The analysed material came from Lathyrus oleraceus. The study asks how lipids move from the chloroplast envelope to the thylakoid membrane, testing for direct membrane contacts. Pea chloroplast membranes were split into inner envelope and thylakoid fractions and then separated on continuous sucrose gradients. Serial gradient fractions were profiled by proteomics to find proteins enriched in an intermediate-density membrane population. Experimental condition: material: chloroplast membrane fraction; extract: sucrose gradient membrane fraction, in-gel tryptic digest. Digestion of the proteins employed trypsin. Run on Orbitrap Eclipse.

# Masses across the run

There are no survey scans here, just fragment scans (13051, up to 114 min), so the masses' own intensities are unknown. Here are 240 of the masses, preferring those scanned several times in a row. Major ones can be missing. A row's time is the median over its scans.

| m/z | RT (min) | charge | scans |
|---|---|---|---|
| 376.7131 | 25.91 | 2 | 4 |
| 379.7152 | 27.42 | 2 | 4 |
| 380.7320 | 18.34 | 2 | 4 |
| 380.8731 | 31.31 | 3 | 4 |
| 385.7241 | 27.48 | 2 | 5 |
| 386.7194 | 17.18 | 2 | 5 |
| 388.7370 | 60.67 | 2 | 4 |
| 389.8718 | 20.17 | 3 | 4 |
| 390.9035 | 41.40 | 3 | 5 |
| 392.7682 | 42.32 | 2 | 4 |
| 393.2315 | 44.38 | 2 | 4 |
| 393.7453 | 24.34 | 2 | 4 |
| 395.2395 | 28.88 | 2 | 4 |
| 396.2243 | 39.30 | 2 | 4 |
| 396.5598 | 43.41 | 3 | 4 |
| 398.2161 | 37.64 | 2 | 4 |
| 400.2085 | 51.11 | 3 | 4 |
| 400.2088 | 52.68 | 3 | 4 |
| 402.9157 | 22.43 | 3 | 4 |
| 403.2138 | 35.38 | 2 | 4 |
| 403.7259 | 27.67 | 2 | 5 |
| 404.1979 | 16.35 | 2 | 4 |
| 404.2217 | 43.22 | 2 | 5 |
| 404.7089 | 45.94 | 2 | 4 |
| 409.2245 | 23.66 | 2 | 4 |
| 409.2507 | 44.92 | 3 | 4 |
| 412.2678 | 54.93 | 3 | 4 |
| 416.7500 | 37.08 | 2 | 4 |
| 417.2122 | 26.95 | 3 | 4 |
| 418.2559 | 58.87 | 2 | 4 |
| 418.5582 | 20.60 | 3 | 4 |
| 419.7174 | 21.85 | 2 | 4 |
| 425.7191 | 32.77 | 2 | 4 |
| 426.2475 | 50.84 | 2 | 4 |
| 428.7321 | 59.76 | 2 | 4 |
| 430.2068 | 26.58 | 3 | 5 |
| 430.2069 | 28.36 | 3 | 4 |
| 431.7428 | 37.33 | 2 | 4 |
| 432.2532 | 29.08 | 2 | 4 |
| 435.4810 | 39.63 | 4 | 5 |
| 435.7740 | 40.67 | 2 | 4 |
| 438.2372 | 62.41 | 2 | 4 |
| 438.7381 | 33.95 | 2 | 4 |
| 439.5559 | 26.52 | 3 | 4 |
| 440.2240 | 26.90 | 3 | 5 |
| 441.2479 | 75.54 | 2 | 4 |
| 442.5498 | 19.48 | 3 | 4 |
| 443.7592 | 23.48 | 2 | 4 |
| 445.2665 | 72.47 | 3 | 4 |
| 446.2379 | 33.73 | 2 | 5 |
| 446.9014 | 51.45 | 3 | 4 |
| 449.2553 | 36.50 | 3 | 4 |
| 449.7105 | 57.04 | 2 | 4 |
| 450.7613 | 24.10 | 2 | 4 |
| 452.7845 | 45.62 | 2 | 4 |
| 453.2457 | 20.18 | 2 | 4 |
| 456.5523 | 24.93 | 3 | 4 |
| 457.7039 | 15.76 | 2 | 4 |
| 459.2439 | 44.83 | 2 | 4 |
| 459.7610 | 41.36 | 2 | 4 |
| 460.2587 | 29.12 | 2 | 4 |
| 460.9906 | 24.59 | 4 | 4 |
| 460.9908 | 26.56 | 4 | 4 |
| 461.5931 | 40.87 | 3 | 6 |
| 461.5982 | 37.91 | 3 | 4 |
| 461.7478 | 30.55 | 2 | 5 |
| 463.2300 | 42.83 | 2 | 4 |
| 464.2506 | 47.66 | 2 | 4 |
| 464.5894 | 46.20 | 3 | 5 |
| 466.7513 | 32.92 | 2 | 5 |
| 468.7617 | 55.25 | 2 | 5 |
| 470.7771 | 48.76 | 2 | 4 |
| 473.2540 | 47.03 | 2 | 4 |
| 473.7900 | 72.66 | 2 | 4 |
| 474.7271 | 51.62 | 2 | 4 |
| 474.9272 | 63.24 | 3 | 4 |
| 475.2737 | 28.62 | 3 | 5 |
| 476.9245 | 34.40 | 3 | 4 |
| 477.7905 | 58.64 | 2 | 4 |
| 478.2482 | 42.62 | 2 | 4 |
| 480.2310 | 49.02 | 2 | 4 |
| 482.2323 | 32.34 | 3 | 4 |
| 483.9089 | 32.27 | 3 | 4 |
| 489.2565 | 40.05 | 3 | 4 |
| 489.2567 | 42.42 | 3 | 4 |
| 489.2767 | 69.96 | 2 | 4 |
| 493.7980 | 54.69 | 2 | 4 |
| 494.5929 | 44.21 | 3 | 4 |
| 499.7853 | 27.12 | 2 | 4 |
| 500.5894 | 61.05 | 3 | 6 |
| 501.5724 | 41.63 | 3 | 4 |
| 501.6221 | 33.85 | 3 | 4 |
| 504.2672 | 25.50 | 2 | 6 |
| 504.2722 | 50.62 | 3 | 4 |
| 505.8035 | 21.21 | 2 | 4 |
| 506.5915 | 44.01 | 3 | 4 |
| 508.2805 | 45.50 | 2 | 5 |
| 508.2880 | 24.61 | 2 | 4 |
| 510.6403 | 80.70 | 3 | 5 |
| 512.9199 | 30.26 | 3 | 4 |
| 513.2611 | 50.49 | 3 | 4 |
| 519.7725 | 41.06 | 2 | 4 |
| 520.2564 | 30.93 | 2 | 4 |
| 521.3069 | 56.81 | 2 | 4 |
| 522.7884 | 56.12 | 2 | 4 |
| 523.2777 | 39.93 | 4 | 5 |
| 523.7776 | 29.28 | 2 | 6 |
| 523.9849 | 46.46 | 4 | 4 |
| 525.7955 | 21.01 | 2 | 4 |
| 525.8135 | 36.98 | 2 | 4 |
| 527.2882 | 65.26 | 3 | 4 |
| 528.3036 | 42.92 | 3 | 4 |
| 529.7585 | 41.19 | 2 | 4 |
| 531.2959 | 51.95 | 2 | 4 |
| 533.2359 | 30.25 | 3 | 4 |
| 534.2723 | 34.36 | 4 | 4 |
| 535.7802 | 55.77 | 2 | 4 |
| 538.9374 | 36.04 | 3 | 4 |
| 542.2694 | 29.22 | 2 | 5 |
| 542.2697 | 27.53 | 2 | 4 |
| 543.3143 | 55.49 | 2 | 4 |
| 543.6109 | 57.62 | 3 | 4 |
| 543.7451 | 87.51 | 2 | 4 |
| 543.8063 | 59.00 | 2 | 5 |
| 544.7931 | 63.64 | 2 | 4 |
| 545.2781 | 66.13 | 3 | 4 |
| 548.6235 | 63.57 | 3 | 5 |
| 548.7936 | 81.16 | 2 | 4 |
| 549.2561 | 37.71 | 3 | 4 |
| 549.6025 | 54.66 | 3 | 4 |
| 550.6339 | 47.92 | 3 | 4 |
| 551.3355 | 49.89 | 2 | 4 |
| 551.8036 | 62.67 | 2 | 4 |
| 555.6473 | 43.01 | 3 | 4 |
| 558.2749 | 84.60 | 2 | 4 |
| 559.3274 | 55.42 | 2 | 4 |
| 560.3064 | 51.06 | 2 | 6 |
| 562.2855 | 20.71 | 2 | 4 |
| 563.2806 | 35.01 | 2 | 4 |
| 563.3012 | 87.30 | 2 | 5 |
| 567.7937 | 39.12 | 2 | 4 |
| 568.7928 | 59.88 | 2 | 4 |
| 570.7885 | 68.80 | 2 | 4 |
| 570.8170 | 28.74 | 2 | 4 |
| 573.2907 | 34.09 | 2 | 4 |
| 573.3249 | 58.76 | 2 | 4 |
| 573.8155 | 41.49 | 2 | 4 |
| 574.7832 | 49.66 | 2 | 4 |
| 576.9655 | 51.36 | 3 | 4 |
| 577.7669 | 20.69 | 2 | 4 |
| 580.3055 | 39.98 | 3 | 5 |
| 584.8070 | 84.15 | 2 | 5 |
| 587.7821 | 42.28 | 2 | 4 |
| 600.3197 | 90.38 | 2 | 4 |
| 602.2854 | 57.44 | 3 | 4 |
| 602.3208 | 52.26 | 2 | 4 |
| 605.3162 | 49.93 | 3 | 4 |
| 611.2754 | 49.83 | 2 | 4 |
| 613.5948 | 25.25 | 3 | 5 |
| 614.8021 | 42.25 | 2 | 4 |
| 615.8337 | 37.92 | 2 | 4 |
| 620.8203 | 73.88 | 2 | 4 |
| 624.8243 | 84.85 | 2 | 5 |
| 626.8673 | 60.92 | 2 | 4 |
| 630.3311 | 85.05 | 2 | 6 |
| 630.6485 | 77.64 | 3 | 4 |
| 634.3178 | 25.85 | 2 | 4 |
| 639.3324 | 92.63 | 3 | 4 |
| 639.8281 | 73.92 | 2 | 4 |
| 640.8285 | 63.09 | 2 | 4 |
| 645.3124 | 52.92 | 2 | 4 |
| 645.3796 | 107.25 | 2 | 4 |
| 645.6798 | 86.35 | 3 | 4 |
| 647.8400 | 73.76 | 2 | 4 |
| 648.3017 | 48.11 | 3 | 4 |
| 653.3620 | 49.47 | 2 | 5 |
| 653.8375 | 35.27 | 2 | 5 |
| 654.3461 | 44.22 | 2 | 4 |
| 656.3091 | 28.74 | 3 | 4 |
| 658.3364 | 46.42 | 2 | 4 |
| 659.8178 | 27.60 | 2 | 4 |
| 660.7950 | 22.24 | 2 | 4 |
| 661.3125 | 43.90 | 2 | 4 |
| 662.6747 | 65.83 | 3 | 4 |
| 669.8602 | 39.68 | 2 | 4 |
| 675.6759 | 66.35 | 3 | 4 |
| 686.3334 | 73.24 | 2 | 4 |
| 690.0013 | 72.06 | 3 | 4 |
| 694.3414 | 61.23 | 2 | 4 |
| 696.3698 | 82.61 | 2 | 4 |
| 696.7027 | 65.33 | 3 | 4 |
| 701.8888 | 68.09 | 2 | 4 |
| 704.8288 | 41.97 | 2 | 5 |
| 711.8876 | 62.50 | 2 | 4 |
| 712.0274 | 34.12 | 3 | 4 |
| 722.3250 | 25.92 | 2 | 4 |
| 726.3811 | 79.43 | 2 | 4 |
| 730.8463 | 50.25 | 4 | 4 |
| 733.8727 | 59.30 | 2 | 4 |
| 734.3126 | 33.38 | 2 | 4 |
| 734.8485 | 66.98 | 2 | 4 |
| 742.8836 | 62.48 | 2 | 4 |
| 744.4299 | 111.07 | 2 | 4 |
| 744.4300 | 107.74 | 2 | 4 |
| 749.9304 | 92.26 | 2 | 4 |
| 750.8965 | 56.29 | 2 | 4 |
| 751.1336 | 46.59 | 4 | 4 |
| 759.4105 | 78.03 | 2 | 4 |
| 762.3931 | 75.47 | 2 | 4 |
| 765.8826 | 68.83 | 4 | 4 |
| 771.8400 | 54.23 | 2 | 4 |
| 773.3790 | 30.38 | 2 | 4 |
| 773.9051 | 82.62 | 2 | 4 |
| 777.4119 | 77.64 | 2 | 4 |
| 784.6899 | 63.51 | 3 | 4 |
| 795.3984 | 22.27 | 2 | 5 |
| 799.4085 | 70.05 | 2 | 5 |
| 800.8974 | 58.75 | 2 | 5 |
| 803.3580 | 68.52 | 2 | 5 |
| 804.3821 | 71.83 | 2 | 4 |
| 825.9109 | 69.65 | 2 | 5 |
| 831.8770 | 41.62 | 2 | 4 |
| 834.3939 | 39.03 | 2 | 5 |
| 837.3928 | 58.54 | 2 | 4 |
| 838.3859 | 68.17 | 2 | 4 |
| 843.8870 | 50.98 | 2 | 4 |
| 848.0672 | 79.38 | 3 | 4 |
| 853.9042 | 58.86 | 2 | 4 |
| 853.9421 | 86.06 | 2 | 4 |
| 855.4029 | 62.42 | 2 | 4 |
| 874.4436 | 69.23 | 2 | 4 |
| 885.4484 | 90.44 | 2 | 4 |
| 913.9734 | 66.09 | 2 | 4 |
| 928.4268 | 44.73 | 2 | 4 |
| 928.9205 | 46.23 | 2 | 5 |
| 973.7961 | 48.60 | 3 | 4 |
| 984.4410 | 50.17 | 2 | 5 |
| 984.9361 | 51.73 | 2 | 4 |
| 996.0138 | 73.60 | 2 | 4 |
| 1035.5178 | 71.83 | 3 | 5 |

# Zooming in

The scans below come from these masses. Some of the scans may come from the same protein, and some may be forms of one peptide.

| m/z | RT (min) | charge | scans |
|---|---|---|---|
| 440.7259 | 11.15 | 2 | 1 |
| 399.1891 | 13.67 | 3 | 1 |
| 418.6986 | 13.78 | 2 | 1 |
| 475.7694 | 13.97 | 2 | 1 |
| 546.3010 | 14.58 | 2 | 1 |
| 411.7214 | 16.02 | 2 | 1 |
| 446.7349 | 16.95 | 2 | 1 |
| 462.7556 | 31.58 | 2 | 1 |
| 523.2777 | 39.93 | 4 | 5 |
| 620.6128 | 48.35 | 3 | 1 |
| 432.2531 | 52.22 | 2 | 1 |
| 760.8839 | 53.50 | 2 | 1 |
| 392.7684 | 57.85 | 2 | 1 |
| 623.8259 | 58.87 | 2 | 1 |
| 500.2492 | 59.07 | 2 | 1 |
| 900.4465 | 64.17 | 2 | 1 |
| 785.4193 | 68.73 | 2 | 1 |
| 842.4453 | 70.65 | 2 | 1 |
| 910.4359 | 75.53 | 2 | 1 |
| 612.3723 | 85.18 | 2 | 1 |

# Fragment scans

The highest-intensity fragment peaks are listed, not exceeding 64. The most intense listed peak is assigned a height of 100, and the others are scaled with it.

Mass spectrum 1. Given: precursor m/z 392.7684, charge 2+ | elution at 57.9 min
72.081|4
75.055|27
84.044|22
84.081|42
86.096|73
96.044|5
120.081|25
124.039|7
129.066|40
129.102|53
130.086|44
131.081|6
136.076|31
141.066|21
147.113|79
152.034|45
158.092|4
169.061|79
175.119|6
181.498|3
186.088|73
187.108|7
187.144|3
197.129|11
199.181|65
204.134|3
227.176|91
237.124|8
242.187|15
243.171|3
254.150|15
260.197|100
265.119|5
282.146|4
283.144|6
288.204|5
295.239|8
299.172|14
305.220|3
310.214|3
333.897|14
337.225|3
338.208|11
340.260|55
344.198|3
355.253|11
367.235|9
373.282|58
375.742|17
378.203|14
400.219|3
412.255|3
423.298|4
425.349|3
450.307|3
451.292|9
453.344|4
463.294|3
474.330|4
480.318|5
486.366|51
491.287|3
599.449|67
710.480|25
Peak labels: [(84.044, "imm(Q-NH3)"), (84.081, "imm(K-NH3)"), (86.096, "imm(L/I)"), (129.102, "y_1-H2O"), (130.086, "y_1-NH3"), (147.113, "y_1"), (158.092, "a_2"), (169.061, "b_2-NH3"), (186.088, "b_2"), (199.181, "int(LL-CO)"), (227.176, "int(LL)"), (242.187, "y_2-H2O"), (243.171, "y_2-NH3"), (260.197, "y_2"), (282.146, "b_3-NH3"), (299.172, "b_3"), (340.260, "int(LLL)"), (373.282, "y_3"), (412.255, "b_4"), (453.344, "int(LLLL)"), (486.366, "y_4"), (599.449, "y_5"), (710.480, "y_6-NH3")]
Possible identities: {"GQLLLLK": "99%"}

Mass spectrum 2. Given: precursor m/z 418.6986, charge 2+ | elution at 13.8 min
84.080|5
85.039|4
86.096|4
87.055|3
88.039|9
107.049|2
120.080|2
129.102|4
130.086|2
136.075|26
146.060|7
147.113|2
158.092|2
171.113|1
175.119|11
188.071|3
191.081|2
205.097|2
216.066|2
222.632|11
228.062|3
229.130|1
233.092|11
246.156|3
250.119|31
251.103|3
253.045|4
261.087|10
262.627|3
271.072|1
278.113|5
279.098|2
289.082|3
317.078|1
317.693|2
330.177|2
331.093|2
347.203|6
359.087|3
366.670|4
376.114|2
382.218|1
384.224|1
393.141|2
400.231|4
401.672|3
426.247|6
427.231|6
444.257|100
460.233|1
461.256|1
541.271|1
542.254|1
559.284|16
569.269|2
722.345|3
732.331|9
Peak labels: [(87.055, "a_1"), (88.039, "imm(D)"), (136.075, "imm(Y)"), (158.092, "y_1-NH3"), (175.119, "y_1"), (222.632, "y_4²⁺"), (229.130, "y_2-NH3"), (246.156, "y_2"), (250.119, "a_2"), (251.103, "int(YD-CO)"), (261.087, "b_2-NH3"), (278.113, "b_2"), (279.098, "int(YD)"), (330.177, "y_3-NH3"), (347.203, "y_3"), (376.114, "b_3-NH3"), (393.141, "b_3"), (426.247, "y_4-H2O"), (427.231, "y_4-NH3"), (444.257, "y_4"), (541.271, "y_5-H2O"), (542.254, "y_5-NH3"), (559.284, "y_5"), (722.345, "y_6")]
Possible identities: {"NYDPTAR": "99%"}

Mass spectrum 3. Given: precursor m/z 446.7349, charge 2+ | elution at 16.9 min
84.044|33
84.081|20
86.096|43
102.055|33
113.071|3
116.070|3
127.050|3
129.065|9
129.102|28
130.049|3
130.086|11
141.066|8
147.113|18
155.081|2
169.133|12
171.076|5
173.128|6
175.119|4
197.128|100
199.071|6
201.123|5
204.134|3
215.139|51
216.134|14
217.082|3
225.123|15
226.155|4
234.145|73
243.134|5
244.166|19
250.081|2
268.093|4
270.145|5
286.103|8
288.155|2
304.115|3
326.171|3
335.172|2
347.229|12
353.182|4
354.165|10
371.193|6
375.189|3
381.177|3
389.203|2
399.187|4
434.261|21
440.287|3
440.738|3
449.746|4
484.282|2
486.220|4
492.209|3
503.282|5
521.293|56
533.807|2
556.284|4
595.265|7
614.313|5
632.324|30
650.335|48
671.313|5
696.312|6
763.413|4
Peak labels: [(84.044, "imm(E-H2O)"), (84.081, "imm(K-NH3)"), (86.096, "imm(L/I)"), (102.055, "a_1"), (129.102, "y_1-H2O"), (130.086, "y_1-NH3"), (147.113, "y_1"), (173.128, "int(SI-CO)"), (199.071, "int(ES-H2O)"), (201.123, "int(SI)"), (215.139, "a_2"), (216.134, "y_2-H2O"), (217.082, "int(ES)"), (225.123, "b_2-H2O"), (234.145, "y_2"), (243.134, "b_2"), (270.145, "int(SSI-H2O)"), (286.103, "int(ESS-H2O)"), (288.155, "int(SSI)"), (304.115, "int(ESS)"), (347.229, "y_3"), (354.165, "b_3-H2O"), (375.189, "int(SSIS)"), (434.261, "y_4"), (503.282, "y_5-H2O"), (521.293, "y_5"), (632.324, "y_6-H2O"), (650.335, "y_6"), (763.413, "y_7")]
Possible identities: {"ELESSISK": "99%"}

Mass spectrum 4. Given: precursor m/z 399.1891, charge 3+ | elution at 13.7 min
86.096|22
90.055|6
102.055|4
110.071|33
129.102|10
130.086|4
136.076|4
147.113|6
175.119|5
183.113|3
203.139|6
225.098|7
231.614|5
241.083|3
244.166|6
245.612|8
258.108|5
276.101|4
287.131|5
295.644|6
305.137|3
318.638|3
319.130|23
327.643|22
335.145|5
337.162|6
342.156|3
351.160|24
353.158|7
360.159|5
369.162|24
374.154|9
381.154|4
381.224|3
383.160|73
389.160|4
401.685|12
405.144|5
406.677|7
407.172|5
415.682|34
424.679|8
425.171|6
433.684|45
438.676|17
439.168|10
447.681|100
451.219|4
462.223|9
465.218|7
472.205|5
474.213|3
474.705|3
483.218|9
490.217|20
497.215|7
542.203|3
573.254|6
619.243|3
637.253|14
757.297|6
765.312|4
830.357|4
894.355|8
Peak labels: [(86.096, "imm(L/I)"), (90.055, "y_1"), (102.055, "imm(E)"), (110.071, "imm(H)"), (203.139, "y_2"), (225.098, "b_2"), (245.612, "b_4²⁺"), (258.108, "int(QE)"), (276.101, "int(M(+15.99)Q)"), (319.130, "b_5²⁺"), (335.145, "b_3-H2O"), (353.158, "b_3"), (374.154, "b_6-H2O²⁺"), (383.160, "b_6²⁺"), (405.144, "int(M(+15.99)QE)"), (438.676, "b_7-H2O²⁺"), (439.168, "b_7-NH3²⁺"), (447.681, "b_7²⁺"), (462.223, "a_4"), (472.205, "b_4-H2O"), (490.217, "b_4"), (497.215, "b_8²⁺"), (542.203, "int(HM(+15.99)QE)"), (573.254, "b_5-CH4SO"), (619.243, "b_5-H2O"), (637.253, "b_5"), (765.312, "b_6"), (830.357, "b_7-CH4SO"), (894.355, "b_7")]
Possible identities: {"HSQHM(+15.99)QEVIA": "99%"}

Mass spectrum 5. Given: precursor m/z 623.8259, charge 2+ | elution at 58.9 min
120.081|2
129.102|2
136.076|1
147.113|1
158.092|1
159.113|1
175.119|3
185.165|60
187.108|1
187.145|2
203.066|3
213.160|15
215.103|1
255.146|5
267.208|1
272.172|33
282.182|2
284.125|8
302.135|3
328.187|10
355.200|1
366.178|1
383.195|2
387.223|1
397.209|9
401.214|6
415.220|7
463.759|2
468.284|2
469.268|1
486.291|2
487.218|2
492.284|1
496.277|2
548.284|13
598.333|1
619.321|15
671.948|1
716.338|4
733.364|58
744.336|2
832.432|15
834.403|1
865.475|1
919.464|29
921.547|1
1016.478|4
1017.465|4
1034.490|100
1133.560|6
Peak labels: [(120.081, "imm(F)"), (158.092, "y_1-NH3"), (159.113, "int(SV-CO)"), (175.119, "y_1"), (185.165, "a_2"), (187.108, "int(SV)"), (203.066, "int(DS)"), (213.160, "b_2"), (215.103, "int(VD)"), (255.146, "y_2-NH3"), (272.172, "y_2"), (284.125, "int(VDS-H2O)"), (302.135, "int(VDS)"), (328.187, "b_3"), (387.223, "a_4"), (397.209, "b_4-H2O"), (401.214, "y_3"), (415.220, "b_4"), (496.277, "b_5-H2O"), (548.284, "y_4"), (619.321, "y_5"), (716.338, "y_6-NH3"), (733.364, "y_6"), (832.432, "y_7"), (919.464, "y_8"), (1016.478, "y_9-H2O"), (1017.465, "y_9-NH3"), (1034.490, "y_9"), (1133.560, "y_10")]
Possible identities: {"LVDSVNAFEPR": "99%"}

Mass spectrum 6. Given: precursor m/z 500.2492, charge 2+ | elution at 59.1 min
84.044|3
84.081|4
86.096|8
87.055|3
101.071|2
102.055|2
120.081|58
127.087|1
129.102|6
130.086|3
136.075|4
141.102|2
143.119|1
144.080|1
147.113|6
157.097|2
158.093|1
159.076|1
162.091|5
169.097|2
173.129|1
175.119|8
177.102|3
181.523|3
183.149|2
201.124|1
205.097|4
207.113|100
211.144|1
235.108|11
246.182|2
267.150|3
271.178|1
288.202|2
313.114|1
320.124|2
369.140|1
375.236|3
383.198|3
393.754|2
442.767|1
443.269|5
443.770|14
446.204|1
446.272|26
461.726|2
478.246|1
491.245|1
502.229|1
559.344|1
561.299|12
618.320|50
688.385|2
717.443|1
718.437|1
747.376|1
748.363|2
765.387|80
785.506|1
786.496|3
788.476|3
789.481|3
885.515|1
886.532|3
Peak labels: [(86.096, "imm(L/I)"), (120.081, "imm(F)"), (158.093, "y_1-NH3"), (159.076, "int(AS)"), (173.129, "int(SI-CO)"), (175.119, "y_1"), (177.102, "int(FG-CO)"), (201.124, "int(SI)"), (205.097, "int(FG)"), (207.113, "a_2"), (235.108, "b_2"), (271.178, "y_2-NH3"), (288.202, "y_2"), (320.124, "int(FGD)"), (375.236, "y_3"), (383.198, "y_7²⁺"), (446.272, "y_4"), (491.245, "prec-H2O²⁺"), (561.299, "y_5"), (618.320, "y_6"), (747.376, "y_7-H2O"), (748.363, "y_7-NH3"), (765.387, "y_7")]
Possible identities: {"SFFGDASIR": "99%"}

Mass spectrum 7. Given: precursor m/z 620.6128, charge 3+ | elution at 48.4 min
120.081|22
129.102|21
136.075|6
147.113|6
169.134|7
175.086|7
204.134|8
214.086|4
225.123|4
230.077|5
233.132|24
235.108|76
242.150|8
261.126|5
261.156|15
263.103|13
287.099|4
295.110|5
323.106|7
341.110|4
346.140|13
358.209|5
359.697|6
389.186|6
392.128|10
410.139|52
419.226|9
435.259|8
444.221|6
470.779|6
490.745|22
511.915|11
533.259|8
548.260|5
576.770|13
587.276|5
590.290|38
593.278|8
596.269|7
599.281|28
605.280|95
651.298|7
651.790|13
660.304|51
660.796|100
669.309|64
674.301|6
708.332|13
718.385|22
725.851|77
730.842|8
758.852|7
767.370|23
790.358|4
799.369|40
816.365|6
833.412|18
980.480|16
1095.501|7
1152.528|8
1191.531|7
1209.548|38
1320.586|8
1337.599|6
Peak labels: [(120.081, "imm(F)"), (129.102, "y_1-H2O"), (147.113, "y_1"), (204.134, "y_2"), (230.077, "int(GGD)"), (233.132, "int(M(+15.99)I-CO)"), (235.108, "a_2"), (242.150, "int(IQ)"), (261.126, "int(M(+15.99)I)"), (261.156, "y_3"), (263.103, "b_2"), (295.110, "int(FM(+15.99))"), (346.140, "b_3-CH4SO"), (359.697, "y_8²⁺"), (389.186, "int(M(+15.99)IQ)"), (392.128, "b_3-H2O"), (410.139, "b_3"), (419.226, "y_5"), (490.745, "y_10²⁺"), (548.260, "y_11²⁺"), (576.770, "y_12²⁺"), (590.290, "y_7"), (596.269, "y_13-H2O²⁺"), (599.281, "prec-CH4SO³⁺"), (605.280, "y_13²⁺"), (660.304, "y_14-H2O²⁺"), (660.796, "y_14-NH3²⁺"), (669.309, "y_14²⁺"), (718.385, "y_8"), (725.851, "y_15²⁺"), (767.370, "y_16-CH4SO²⁺"), (790.358, "y_16-H2O²⁺"), (799.369, "y_16²⁺"), (833.412, "y_9"), (980.480, "y_10"), (1095.501, "y_11"), (1152.528, "y_12"), (1191.531, "y_13-H2O"), (1209.548, "y_13"), (1320.586, "y_14-NH3"), (1337.599, "y_14")]
Possible identities: {"DFM(+15.99)IQGGDFDKGNGTGGK": "99%"}

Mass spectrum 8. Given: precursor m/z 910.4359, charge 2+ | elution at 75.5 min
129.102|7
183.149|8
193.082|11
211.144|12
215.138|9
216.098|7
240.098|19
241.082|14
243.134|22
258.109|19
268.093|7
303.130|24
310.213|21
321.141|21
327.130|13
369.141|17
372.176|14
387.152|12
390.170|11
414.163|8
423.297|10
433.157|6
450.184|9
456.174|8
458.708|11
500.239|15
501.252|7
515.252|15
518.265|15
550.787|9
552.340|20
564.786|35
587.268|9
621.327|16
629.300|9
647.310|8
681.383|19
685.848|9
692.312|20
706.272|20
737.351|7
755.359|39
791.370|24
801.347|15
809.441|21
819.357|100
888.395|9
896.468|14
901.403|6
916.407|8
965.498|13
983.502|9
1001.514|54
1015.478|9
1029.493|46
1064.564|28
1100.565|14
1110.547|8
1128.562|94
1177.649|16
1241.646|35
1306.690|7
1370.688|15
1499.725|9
Peak labels: [(183.149, "int(LP-CO)"), (193.082, "y_2"), (211.144, "int(LP)"), (215.138, "int(EL-CO)"), (216.098, "int(QS)"), (240.098, "int(EQ-H2O)"), (243.134, "int(EL)"), (258.109, "int(EQ)"), (303.130, "y_3-H2O"), (310.213, "int(PLV)"), (321.141, "y_3"), (369.141, "int(EEQ-H2O)"), (372.176, "int(LEE)"), (387.152, "int(EEQ)"), (390.170, "int(M(+15.99)EL)"), (423.297, "int(LPLV)"), (433.157, "y_4-NH3"), (450.184, "y_4"), (458.708, "b_8²⁺"), (500.239, "int(LEEQ)"), (515.252, "b_9²⁺"), (518.265, "int(KM(+15.99)EL)"), (552.340, "int(PLVLE)"), (564.786, "b_10²⁺"), (621.327, "b_11²⁺"), (681.383, "int(PLVLEE)"), (685.848, "b_12²⁺"), (692.312, "y_6"), (706.272, "b_6"), (755.359, "b_7-CH4SO"), (801.347, "b_7-H2O"), (819.357, "b_7"), (916.407, "b_8"), (965.498, "b_9-CH4SO"), (983.502, "y_9-H2O"), (1001.514, "y_9"), (1029.493, "b_9"), (1064.564, "b_10-CH4SO"), (1100.565, "a_10"), (1110.547, "b_10-H2O"), (1128.562, "b_10"), (1177.649, "b_11-CH4SO"), (1241.646, "b_11"), (1306.690, "b_12-CH4SO"), (1370.688, "b_12"), (1499.725, "b_13")]
Possible identities: {"GDEKM(+15.99)ELPLVLEEQSS": "99%"}

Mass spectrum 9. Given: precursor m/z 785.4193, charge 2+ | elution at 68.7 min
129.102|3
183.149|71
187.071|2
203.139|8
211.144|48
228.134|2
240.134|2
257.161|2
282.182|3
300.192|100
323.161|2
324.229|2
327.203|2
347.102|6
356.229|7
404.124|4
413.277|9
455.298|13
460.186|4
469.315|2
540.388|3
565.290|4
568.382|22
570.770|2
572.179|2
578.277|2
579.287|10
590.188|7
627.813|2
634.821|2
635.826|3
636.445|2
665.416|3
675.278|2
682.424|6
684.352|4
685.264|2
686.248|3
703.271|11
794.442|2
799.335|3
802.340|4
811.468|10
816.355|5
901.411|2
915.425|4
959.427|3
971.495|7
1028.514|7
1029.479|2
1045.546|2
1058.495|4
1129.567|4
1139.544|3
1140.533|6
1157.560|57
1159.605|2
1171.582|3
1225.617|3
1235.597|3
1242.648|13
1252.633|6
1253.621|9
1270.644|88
Peak labels: [(183.149, "int(LP-CO)"), (187.071, "int(GE)"), (203.139, "y_2"), (211.144, "int(LP)"), (228.134, "int(QV)"), (240.134, "b_2-NH3"), (257.161, "b_2"), (282.182, "y_3-H2O"), (300.192, "y_3"), (324.229, "int(LPI)"), (327.203, "int(QVV)"), (347.102, "int(EC(+57.02)G)"), (356.229, "b_3"), (404.124, "int(NEC(+57.02))"), (413.277, "y_4"), (455.298, "b_4"), (460.186, "int(C(+57.02)GEL)"), (540.388, "a_5"), (568.382, "b_5"), (570.770, "b_10-NH3²⁺"), (579.287, "b_10²⁺"), (635.826, "b_11²⁺"), (682.424, "b_6"), (684.352, "b_12²⁺"), (794.442, "b_7-NH3"), (811.468, "b_7"), (971.495, "b_8"), (1028.514, "b_9"), (1129.567, "a_10"), (1139.544, "b_10-H2O"), (1140.533, "b_10-NH3"), (1157.560, "b_10"), (1242.648, "a_11"), (1252.633, "b_11-H2O"), (1253.621, "b_11-NH3"), (1270.644, "b_11")]
Possible identities: {"KQVVINEC(+57.02)GELPIA": "99%"}

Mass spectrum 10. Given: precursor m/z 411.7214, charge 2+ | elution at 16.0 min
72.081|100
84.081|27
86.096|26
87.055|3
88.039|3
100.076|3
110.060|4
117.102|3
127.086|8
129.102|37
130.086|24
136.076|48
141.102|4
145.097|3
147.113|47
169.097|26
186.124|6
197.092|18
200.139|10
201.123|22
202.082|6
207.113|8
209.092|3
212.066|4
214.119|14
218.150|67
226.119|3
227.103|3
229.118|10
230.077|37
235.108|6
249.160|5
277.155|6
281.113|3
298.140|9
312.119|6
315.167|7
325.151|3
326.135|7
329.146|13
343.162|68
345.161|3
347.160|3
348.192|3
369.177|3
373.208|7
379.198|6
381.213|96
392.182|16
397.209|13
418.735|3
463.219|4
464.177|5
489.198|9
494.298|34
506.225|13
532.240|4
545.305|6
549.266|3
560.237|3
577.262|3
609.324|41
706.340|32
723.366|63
Peak labels: [(72.081, "imm(V)"), (84.081, "imm(K-NH3)"), (86.096, "imm(L/I)"), (87.055, "imm(N)"), (88.039, "imm(D)"), (129.102, "y_1-H2O"), (130.086, "y_1-NH3"), (136.076, "imm(Y)"), (147.113, "y_1"), (186.124, "a_2"), (197.092, "b_2-NH3"), (200.139, "y_2-H2O"), (201.123, "y_2-NH3"), (202.082, "int(ND-CO)"), (207.113, "int(YA-CO)"), (214.119, "b_2"), (218.150, "y_2"), (229.118, "int(DI)"), (230.077, "int(ND)"), (235.108, "int(YA)"), (249.160, "int(IY-CO)"), (277.155, "int(IY)"), (312.119, "b_3-NH3"), (329.146, "b_3"), (343.162, "int(NDI)"), (348.192, "int(IYA)"), (381.213, "y_3"), (392.182, "int(DIY)"), (463.219, "int(DIYA)"), (494.298, "y_4"), (506.225, "int(NDIY)"), (609.324, "y_5"), (706.340, "y_6-NH3"), (723.366, "y_6")]
Possible identities: {"VNDIYAK": "99%"}

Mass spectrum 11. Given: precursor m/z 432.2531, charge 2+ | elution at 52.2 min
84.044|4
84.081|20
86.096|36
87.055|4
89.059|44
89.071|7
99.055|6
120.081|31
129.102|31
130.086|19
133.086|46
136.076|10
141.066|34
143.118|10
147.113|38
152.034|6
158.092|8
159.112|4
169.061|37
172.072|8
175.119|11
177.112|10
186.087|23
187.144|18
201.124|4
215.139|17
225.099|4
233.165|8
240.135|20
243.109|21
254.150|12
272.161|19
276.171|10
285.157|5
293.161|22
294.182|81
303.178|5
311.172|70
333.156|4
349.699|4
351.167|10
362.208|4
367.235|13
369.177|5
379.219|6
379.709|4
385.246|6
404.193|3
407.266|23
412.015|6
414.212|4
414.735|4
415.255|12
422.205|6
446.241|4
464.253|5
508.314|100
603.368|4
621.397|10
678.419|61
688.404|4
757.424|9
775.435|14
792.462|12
Peak labels: [(84.081, "imm(K-NH3)"), (86.096, "imm(L/I)"), (87.055, "imm(N)"), (120.081, "imm(F)"), (129.102, "y_1-H2O"), (130.086, "y_1-NH3"), (147.113, "y_1"), (158.092, "a_2"), (169.061, "b_2-NH3"), (172.072, "int(NG)"), (186.087, "b_2"), (187.144, "int(IT-CO)"), (215.139, "int(IT)"), (225.099, "b_3-H2O"), (243.109, "b_3"), (254.150, "int(GIT-H2O)"), (272.161, "int(GIT)"), (276.171, "y_2-H2O"), (285.157, "int(NGI)"), (294.182, "y_2"), (362.208, "int(TLF)"), (385.246, "int(GITL)"), (407.266, "y_3"), (508.314, "y_4"), (621.397, "y_5"), (678.419, "y_6"), (775.435, "y_7-NH3"), (792.462, "y_7")]
Possible identities: {"ANGITLFK": "99%"}

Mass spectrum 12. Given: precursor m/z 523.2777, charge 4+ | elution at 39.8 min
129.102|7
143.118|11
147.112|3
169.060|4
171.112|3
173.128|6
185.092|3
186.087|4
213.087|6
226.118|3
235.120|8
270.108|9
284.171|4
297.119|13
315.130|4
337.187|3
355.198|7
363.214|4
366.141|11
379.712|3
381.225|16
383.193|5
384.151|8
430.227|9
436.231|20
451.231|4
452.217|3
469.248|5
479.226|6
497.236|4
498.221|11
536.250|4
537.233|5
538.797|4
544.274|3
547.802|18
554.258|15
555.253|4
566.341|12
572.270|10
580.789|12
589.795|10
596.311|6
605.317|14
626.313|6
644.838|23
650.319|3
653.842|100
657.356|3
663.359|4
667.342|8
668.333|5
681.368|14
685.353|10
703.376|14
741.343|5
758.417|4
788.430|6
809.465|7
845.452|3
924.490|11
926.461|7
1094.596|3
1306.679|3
Peak labels: -
Possible identities: no reliable match

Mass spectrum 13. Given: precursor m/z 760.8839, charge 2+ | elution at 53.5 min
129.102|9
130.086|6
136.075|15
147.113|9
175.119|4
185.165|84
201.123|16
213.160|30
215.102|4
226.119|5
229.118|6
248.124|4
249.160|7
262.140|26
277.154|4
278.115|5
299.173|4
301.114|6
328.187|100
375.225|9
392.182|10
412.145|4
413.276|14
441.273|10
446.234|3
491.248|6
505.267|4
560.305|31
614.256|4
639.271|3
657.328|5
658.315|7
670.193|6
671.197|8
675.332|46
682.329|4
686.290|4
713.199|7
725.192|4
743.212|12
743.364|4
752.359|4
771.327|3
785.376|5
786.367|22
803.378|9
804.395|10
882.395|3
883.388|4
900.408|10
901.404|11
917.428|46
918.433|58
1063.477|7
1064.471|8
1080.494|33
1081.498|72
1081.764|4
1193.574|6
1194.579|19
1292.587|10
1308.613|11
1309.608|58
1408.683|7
Peak labels: [(129.102, "y_1-H2O"), (130.086, "y_1-NH3"), (136.075, "imm(Y)"), (147.113, "y_1"), (185.165, "a_2"), (201.123, "int(DL-CO)"), (213.160, "b_2"), (215.102, "int(VD)"), (229.118, "int(DL)"), (249.160, "int(LY-CO)"), (262.140, "y_2"), (277.154, "int(LY)"), (278.115, "int(YN)"), (299.173, "int(GQI)"), (301.114, "int(QN(+0.98)G)"), (328.187, "b_3"), (375.225, "y_3"), (392.182, "int(DLY)"), (413.276, "a_4"), (441.273, "b_4"), (491.248, "int(VDLY)"), (560.305, "y_5"), (657.328, "y_6-H2O"), (658.315, "y_6-NH3"), (675.332, "y_6"), (752.359, "prec-NH3²⁺"), (785.376, "y_7-H2O"), (786.367, "y_7-NH3"), (803.378, "y_7"), (900.408, "y_8-NH3"), (901.404, "y_8-NH3 M+1"), (917.428, "y_8"), (1063.477, "y_9-NH3"), (1080.494, "y_9"), (1193.574, "y_10"), (1308.613, "y_11")]
Possible identities: {"IVDLYNQN(+0.98)GQIDK": "99%"}

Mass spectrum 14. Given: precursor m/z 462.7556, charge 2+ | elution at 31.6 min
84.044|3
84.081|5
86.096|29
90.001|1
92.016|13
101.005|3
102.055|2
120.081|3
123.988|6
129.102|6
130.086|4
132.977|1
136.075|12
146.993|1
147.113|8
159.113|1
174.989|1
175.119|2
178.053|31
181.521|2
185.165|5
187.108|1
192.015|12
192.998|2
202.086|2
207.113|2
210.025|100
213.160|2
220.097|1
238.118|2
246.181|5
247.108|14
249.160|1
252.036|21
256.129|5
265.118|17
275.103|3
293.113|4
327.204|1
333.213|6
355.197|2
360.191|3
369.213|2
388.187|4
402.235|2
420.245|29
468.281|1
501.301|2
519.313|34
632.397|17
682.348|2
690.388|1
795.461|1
Peak labels: [(84.044, "imm(E-H2O)"), (84.081, "imm(K-NH3)"), (86.096, "imm(L/I)"), (102.055, "a_1"), (129.102, "y_1-H2O"), (130.086, "y_1-NH3"), (136.075, "imm(Y)"), (147.113, "y_1"), (159.113, "int(VS-CO)"), (185.165, "int(IV-CO)"), (187.108, "int(VS)"), (213.160, "int(IV)"), (246.181, "y_2"), (265.118, "a_2"), (275.103, "b_2-H2O"), (293.113, "b_2"), (333.213, "y_3"), (388.187, "b_3-H2O"), (402.235, "y_4-H2O"), (420.245, "y_4"), (501.301, "y_5-H2O"), (519.313, "y_5"), (632.397, "y_6"), (795.461, "y_7")]
Possible identities: {"EYIVSSVK": "99%"}

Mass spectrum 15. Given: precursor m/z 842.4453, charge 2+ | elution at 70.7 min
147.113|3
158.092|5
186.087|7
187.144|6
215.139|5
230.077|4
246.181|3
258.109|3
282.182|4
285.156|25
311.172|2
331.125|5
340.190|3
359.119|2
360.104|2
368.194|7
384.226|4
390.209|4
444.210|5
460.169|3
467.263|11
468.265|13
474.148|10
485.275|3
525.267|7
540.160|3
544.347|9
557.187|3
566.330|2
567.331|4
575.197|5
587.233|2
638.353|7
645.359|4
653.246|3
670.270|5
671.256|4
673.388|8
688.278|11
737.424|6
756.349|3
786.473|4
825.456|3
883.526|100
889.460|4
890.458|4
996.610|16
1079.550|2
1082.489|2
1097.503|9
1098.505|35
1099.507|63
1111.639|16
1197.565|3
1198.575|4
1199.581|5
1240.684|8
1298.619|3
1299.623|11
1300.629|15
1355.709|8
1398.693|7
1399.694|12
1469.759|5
Peak labels: [(147.113, "y_1"), (186.087, "int(GGA)"), (187.144, "a_2"), (215.139, "b_2"), (246.181, "y_2"), (311.172, "b_3-H2O"), (331.125, "int(TND)"), (359.119, "int(NDE)"), (360.104, "int(DED)"), (444.210, "b_4"), (460.169, "int(TNDE)"), (474.148, "int(NDED)"), (525.267, "int(PIEGGA)"), (544.347, "y_6"), (670.270, "b_6-H2O"), (671.256, "b_6-NH3"), (673.388, "y_7"), (688.278, "b_6"), (786.473, "y_8"), (883.526, "y_9"), (996.610, "y_10"), (1111.639, "y_11"), (1197.565, "b_11"), (1198.575, "b_11 M+1"), (1199.581, "b_11 M+2"), (1240.684, "y_12"), (1355.709, "y_13"), (1469.759, "y_14")]
Possible identities: {"ITNDEDLPIEGGAIVK": "99%"}

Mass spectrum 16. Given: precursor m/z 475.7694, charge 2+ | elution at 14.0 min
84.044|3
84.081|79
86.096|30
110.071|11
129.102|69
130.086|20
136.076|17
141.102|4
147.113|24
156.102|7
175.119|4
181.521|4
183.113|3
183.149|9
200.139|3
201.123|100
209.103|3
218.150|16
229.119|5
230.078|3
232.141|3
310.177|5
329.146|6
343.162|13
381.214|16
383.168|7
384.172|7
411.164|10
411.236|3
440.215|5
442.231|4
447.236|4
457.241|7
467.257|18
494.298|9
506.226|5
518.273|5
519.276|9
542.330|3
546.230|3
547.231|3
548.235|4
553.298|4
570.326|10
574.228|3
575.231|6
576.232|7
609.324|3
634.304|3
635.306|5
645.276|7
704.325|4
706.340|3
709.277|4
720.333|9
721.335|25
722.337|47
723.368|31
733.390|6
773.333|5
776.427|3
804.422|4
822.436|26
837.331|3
Against scan 10, this peptide measures about 128.10 Da heavier. The peaks in common include that scan's y_1, y_2, y_3, y_4, y_5 and y_6. Moved by the same mass: that scan's b_3 to 457.241 (b_4 here).
Peak labels: [(84.081, "imm(K-NH3)"), (86.096, "imm(L/I)"), (129.102, "y_1-H2O"), (130.086, "y_1-NH3"), (136.076, "imm(Y)"), (147.113, "y_1"), (200.139, "y_2-H2O"), (201.123, "y_2-NH3"), (218.150, "y_2"), (229.119, "int(DI)"), (230.078, "int(ND)"), (329.146, "int(VND)"), (343.162, "int(NDI)"), (381.214, "y_3"), (440.215, "b_4-NH3"), (442.231, "int(VNDI)"), (457.241, "b_4"), (467.257, "prec-NH3²⁺"), (494.298, "y_4"), (506.226, "int(NDIY)"), (542.330, "a_5"), (553.298, "b_5-NH3"), (570.326, "b_5"), (609.324, "y_5"), (706.340, "y_6-NH3"), (723.368, "y_6"), (733.390, "b_6"), (776.427, "a_7"), (804.422, "b_7"), (822.436, "y_7")]
Possible identities: {"KVNDIYAK": "99%"}

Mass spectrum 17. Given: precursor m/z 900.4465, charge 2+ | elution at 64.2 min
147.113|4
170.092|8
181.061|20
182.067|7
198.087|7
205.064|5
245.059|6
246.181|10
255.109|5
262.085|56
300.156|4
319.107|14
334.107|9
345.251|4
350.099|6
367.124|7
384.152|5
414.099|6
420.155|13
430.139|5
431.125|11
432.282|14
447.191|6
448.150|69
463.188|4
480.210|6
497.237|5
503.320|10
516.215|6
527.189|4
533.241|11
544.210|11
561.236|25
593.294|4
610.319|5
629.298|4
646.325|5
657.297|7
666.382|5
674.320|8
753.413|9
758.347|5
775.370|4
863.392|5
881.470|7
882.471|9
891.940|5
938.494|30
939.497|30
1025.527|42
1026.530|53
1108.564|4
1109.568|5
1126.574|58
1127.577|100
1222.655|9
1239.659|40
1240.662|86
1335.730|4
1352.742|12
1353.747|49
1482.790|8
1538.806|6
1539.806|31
Peak labels: [(147.113, "y_1"), (198.087, "b_2-CH4SO"), (205.064, "int(M(+15.99)G)"), (245.059, "b_2-NH3"), (246.181, "y_2"), (255.109, "b_3-CH4SO"), (262.085, "b_2"), (300.156, "int(GEI)"), (319.107, "b_3"), (334.107, "int(M(+15.99)GE)"), (345.251, "y_3"), (384.152, "b_4-CH4SO"), (420.155, "a_4"), (430.139, "b_4-H2O"), (431.125, "b_4-NH3"), (432.282, "y_4"), (447.191, "int(M(+15.99)GEI)"), (448.150, "b_4"), (497.237, "b_5-CH4SO"), (503.320, "y_5"), (533.241, "a_5"), (544.210, "b_5-NH3"), (561.236, "b_5"), (610.319, "b_6-CH4SO"), (646.325, "a_6"), (657.297, "b_6-NH3"), (666.382, "y_6"), (674.320, "b_6"), (753.413, "y_7"), (758.347, "b_7-NH3"), (775.370, "b_7"), (881.470, "y_9"), (891.940, "prec-NH3²⁺"), (938.494, "y_10"), (939.497, "y_10 M+1"), (1025.527, "y_11"), (1026.530, "y_11 M+1"), (1108.564, "y_12-H2O"), (1109.568, "y_12-H2O M+1"), (1126.574, "y_12"), (1239.659, "y_13"), (1352.742, "y_14"), (1538.806, "y_16")]
Possible identities: {"NM(+15.99)GEILTSGGASYASVVK": "99%"}

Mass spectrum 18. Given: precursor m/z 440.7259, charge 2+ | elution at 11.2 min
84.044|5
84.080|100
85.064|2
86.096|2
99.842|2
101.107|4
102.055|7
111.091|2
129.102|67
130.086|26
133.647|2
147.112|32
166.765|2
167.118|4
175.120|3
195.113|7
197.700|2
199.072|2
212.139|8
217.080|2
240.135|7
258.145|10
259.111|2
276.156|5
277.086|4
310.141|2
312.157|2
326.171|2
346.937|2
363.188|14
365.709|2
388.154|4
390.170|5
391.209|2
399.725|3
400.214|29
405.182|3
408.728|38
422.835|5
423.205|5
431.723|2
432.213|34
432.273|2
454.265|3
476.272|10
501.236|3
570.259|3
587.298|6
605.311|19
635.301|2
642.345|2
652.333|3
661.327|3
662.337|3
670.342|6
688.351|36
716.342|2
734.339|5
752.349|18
Peak labels: [(84.044, "imm(E-H2O)"), (84.080, "imm(K-NH3)"), (86.096, "imm(L/I)"), (101.107, "a_1"), (102.055, "imm(E)"), (129.102, "y_1-H2O"), (130.086, "y_1-NH3"), (147.112, "y_1"), (212.139, "b_2-CH4SO"), (258.145, "y_2-H2O"), (259.111, "b_2-NH3"), (276.156, "y_2"), (363.188, "y_3"), (388.154, "b_3-NH3"), (390.170, "int(M(+15.99)EL)"), (405.182, "b_3"), (408.728, "prec-CH4SO²⁺"), (431.723, "prec-H2O²⁺"), (432.213, "prec-NH3²⁺"), (454.265, "b_4-CH4SO"), (476.272, "y_4"), (501.236, "b_4-NH3"), (587.298, "y_5-H2O"), (605.311, "y_5"), (670.342, "b_6-CH4SO"), (688.351, "y_6-CH4SO"), (734.339, "b_6"), (752.349, "y_6")]
Possible identities: {"KM(+15.99)ELSEK": "99%"}

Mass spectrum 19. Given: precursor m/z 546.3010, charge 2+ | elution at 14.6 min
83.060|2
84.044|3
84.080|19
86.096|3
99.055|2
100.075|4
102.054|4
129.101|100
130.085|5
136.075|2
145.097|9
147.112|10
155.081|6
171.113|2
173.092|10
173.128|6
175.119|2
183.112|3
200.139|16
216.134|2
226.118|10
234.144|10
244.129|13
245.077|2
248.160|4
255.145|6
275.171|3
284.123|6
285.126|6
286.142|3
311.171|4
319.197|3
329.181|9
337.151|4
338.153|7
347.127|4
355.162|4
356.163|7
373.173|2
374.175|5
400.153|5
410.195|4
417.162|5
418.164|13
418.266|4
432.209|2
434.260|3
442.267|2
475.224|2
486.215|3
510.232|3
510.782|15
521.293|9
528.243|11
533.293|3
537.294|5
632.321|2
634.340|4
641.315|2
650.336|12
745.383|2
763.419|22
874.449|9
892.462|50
Compared with scan 3, the neutral mass is about 199.13 Da heavier. Shared peaks include scan 3's y_1, y_2, y_4, y_5, y_6 and y_7. Shifted by that mass: that scan's b_2 to 442.267 (b_4 here).
Peak labels: [(84.044, "imm(E-H2O)"), (84.080, "imm(K-NH3)"), (86.096, "imm(L/I)"), (102.054, "imm(E)"), (129.101, "y_1-H2O"), (130.085, "y_1-NH3"), (147.112, "y_1"), (183.112, "b_2-NH3"), (200.139, "b_2"), (216.134, "y_2-H2O"), (234.144, "y_2"), (311.171, "b_3-H2O"), (329.181, "b_3"), (434.260, "y_4"), (442.267, "b_4"), (510.782, "y_9²⁺"), (521.293, "y_5"), (537.294, "prec-H2O²⁺"), (632.321, "y_6-H2O"), (641.315, "b_6-NH3"), (650.336, "y_6"), (763.419, "y_7"), (874.449, "y_8-H2O"), (892.462, "y_8")]
Possible identities: {"AKELESSISK": "99%"}

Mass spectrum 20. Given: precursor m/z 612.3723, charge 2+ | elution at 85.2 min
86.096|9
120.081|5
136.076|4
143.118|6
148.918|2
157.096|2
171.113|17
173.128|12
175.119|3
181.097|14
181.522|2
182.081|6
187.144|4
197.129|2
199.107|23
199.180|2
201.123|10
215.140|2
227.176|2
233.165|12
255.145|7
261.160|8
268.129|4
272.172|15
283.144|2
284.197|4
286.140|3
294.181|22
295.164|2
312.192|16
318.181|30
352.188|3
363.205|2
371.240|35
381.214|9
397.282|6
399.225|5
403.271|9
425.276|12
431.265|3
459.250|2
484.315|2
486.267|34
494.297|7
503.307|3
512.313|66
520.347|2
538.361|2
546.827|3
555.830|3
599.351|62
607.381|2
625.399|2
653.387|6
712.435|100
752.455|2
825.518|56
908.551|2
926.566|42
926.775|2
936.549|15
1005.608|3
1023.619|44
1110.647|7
Peak labels: [(86.096, "imm(L/I)"), (171.113, "int(PT-CO)"), (173.128, "a_2"), (175.119, "y_1"), (181.097, "int(PT-H2O)"), (187.144, "int(TI-CO)"), (197.129, "int(VP)"), (199.107, "int(PT)"), (199.180, "int(IL-CO)"), (201.123, "b_2"), (215.140, "int(TI)"), (227.176, "int(IL)"), (255.145, "y_2-NH3"), (268.129, "int(SPT-H2O)"), (272.172, "y_2"), (286.140, "int(SPT)"), (294.181, "int(PTI-H2O)"), (312.192, "int(PTI)"), (371.240, "y_3"), (381.214, "b_4-H2O"), (399.225, "b_4"), (425.276, "int(PTIL)"), (486.267, "y_4"), (494.297, "b_5-H2O"), (503.307, "y_9-H2O²⁺"), (538.361, "int(PTILL)"), (546.827, "y_10-H2O²⁺"), (555.830, "y_10²⁺"), (599.351, "y_5"), (607.381, "b_6-H2O"), (653.387, "int(PTILLD)"), (712.435, "y_6"), (825.518, "y_7"), (908.551, "y_8-H2O"), (926.566, "y_8"), (1005.608, "y_9-H2O"), (1023.619, "y_9"), (1110.647, "y_10")]
Possible identities: {"ISPTILLDVPR": "99%"}

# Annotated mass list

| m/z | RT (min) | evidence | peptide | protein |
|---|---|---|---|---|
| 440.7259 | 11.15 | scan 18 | KM(+15.99)ELSEK | TIC22 |
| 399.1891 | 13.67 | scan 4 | HSQHM(+15.99)QEVIA | TIC22 |
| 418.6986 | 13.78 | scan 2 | NYDPTAR | Ribulose bisphosphate carboxylase/oxygenase activase, chloroplastic (A0A9D4Y8Q1) |
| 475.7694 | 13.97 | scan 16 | KVNDIYAK | Uncharacterized protein (A0A9D5AJ66) |
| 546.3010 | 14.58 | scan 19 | AKELESSISK | Clp R domain-containing protein (A0A9D4YIS2) |
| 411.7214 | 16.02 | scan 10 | VNDIYAK | Uncharacterized protein (A0A9D5AJ66) |
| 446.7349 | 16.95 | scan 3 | ELESSISK | Clp R domain-containing protein (A0A9D4YIS2) |
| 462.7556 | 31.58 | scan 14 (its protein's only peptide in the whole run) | EYIVSSVK | ER membrane protein complex subunit 10 (A0A9D4XWJ2) (rests on one peptide) |
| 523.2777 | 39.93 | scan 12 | unknown | - |
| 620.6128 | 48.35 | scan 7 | DFM(+15.99)IQGGDFDKGNGTGGK | Peptidyl-prolyl cis-trans isomerase (A0A9D5ABT5) |
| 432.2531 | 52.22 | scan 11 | ANGITLFK | Clp R domain-containing protein (A0A9D4YIS2) |
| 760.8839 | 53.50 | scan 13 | IVDLYNQN(+0.98)GQIDK | 7-hydroxymethyl chlorophyll a reductase, chloroplastic (A0A9D4W8Y7) |
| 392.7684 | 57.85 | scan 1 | GQLLLLK | Protein chup1 (A0A9D4YBM3) |
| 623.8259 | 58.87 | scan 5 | LVDSVNAFEPR | Protein translocase subunit SecA (A0A9D5AFF7) |
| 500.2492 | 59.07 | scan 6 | SFFGDASIR | Aldehyde dehydrogenase (A0A9D4W286) |
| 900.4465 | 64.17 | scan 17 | NM(+15.99)GEILTSGGASYASVVK | Uncharacterized protein (A0A9D5AJ66) |
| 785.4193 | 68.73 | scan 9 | KQVVINEC(+57.02)GELPIA | Peptidyl-prolyl cis-trans isomerase (A0A9D5ABT5) |
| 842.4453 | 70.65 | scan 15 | ITNDEDLPIEGGAIVK | Protein translocase subunit SecA (A0A9D5AFF7) |
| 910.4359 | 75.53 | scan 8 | GDEKM(+15.99)ELPLVLEEQSS | Protease Do-like 8 (A0A9D5BG97) |
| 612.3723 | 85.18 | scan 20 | ISPTILLDVPR | Aldehyde dehydrogenase (A0A9D4W286) |

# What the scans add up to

- Scans 3, 11 and 19: 3 peptides of Clp R domain-containing protein (KIW84_025271, A0A9D4YIS2). These scans cover residues 132-139 and 218-227 of its 233 residues.
- Scans 4 and 18: 2 peptides of Protein TIC 22, chloroplastic (TIC22, Q9ZST9). These scans cover residues 221-227 and 243-252 of its 252 residues.
- Scans 5 and 15: 2 peptides of Protein translocase subunit SecA (KIW84_052581, A0A9D5AFF7). These scans cover residues 131-141 and 805-820 of its 1099 residues.
- Scans 6 and 20: 2 peptides of Aldehyde dehydrogenase (KIW84_061168, A0A9D4W286). These scans cover residues 335-345 and 451-459 of its 490 residues.
- Scans 7 and 9: 2 peptides of Peptidyl-prolyl cis-trans isomerase (KIW84_066604, A0A9D5ABT5). These scans cover residues 140-157 and 236-249 of its 249 residues.
- Scans 10, 16 and 17: 3 peptides of Uncharacterized protein (KIW84_054967, A0A9D5AJ66). These scans cover residues 119-136 and 149-156 of its 187 residues.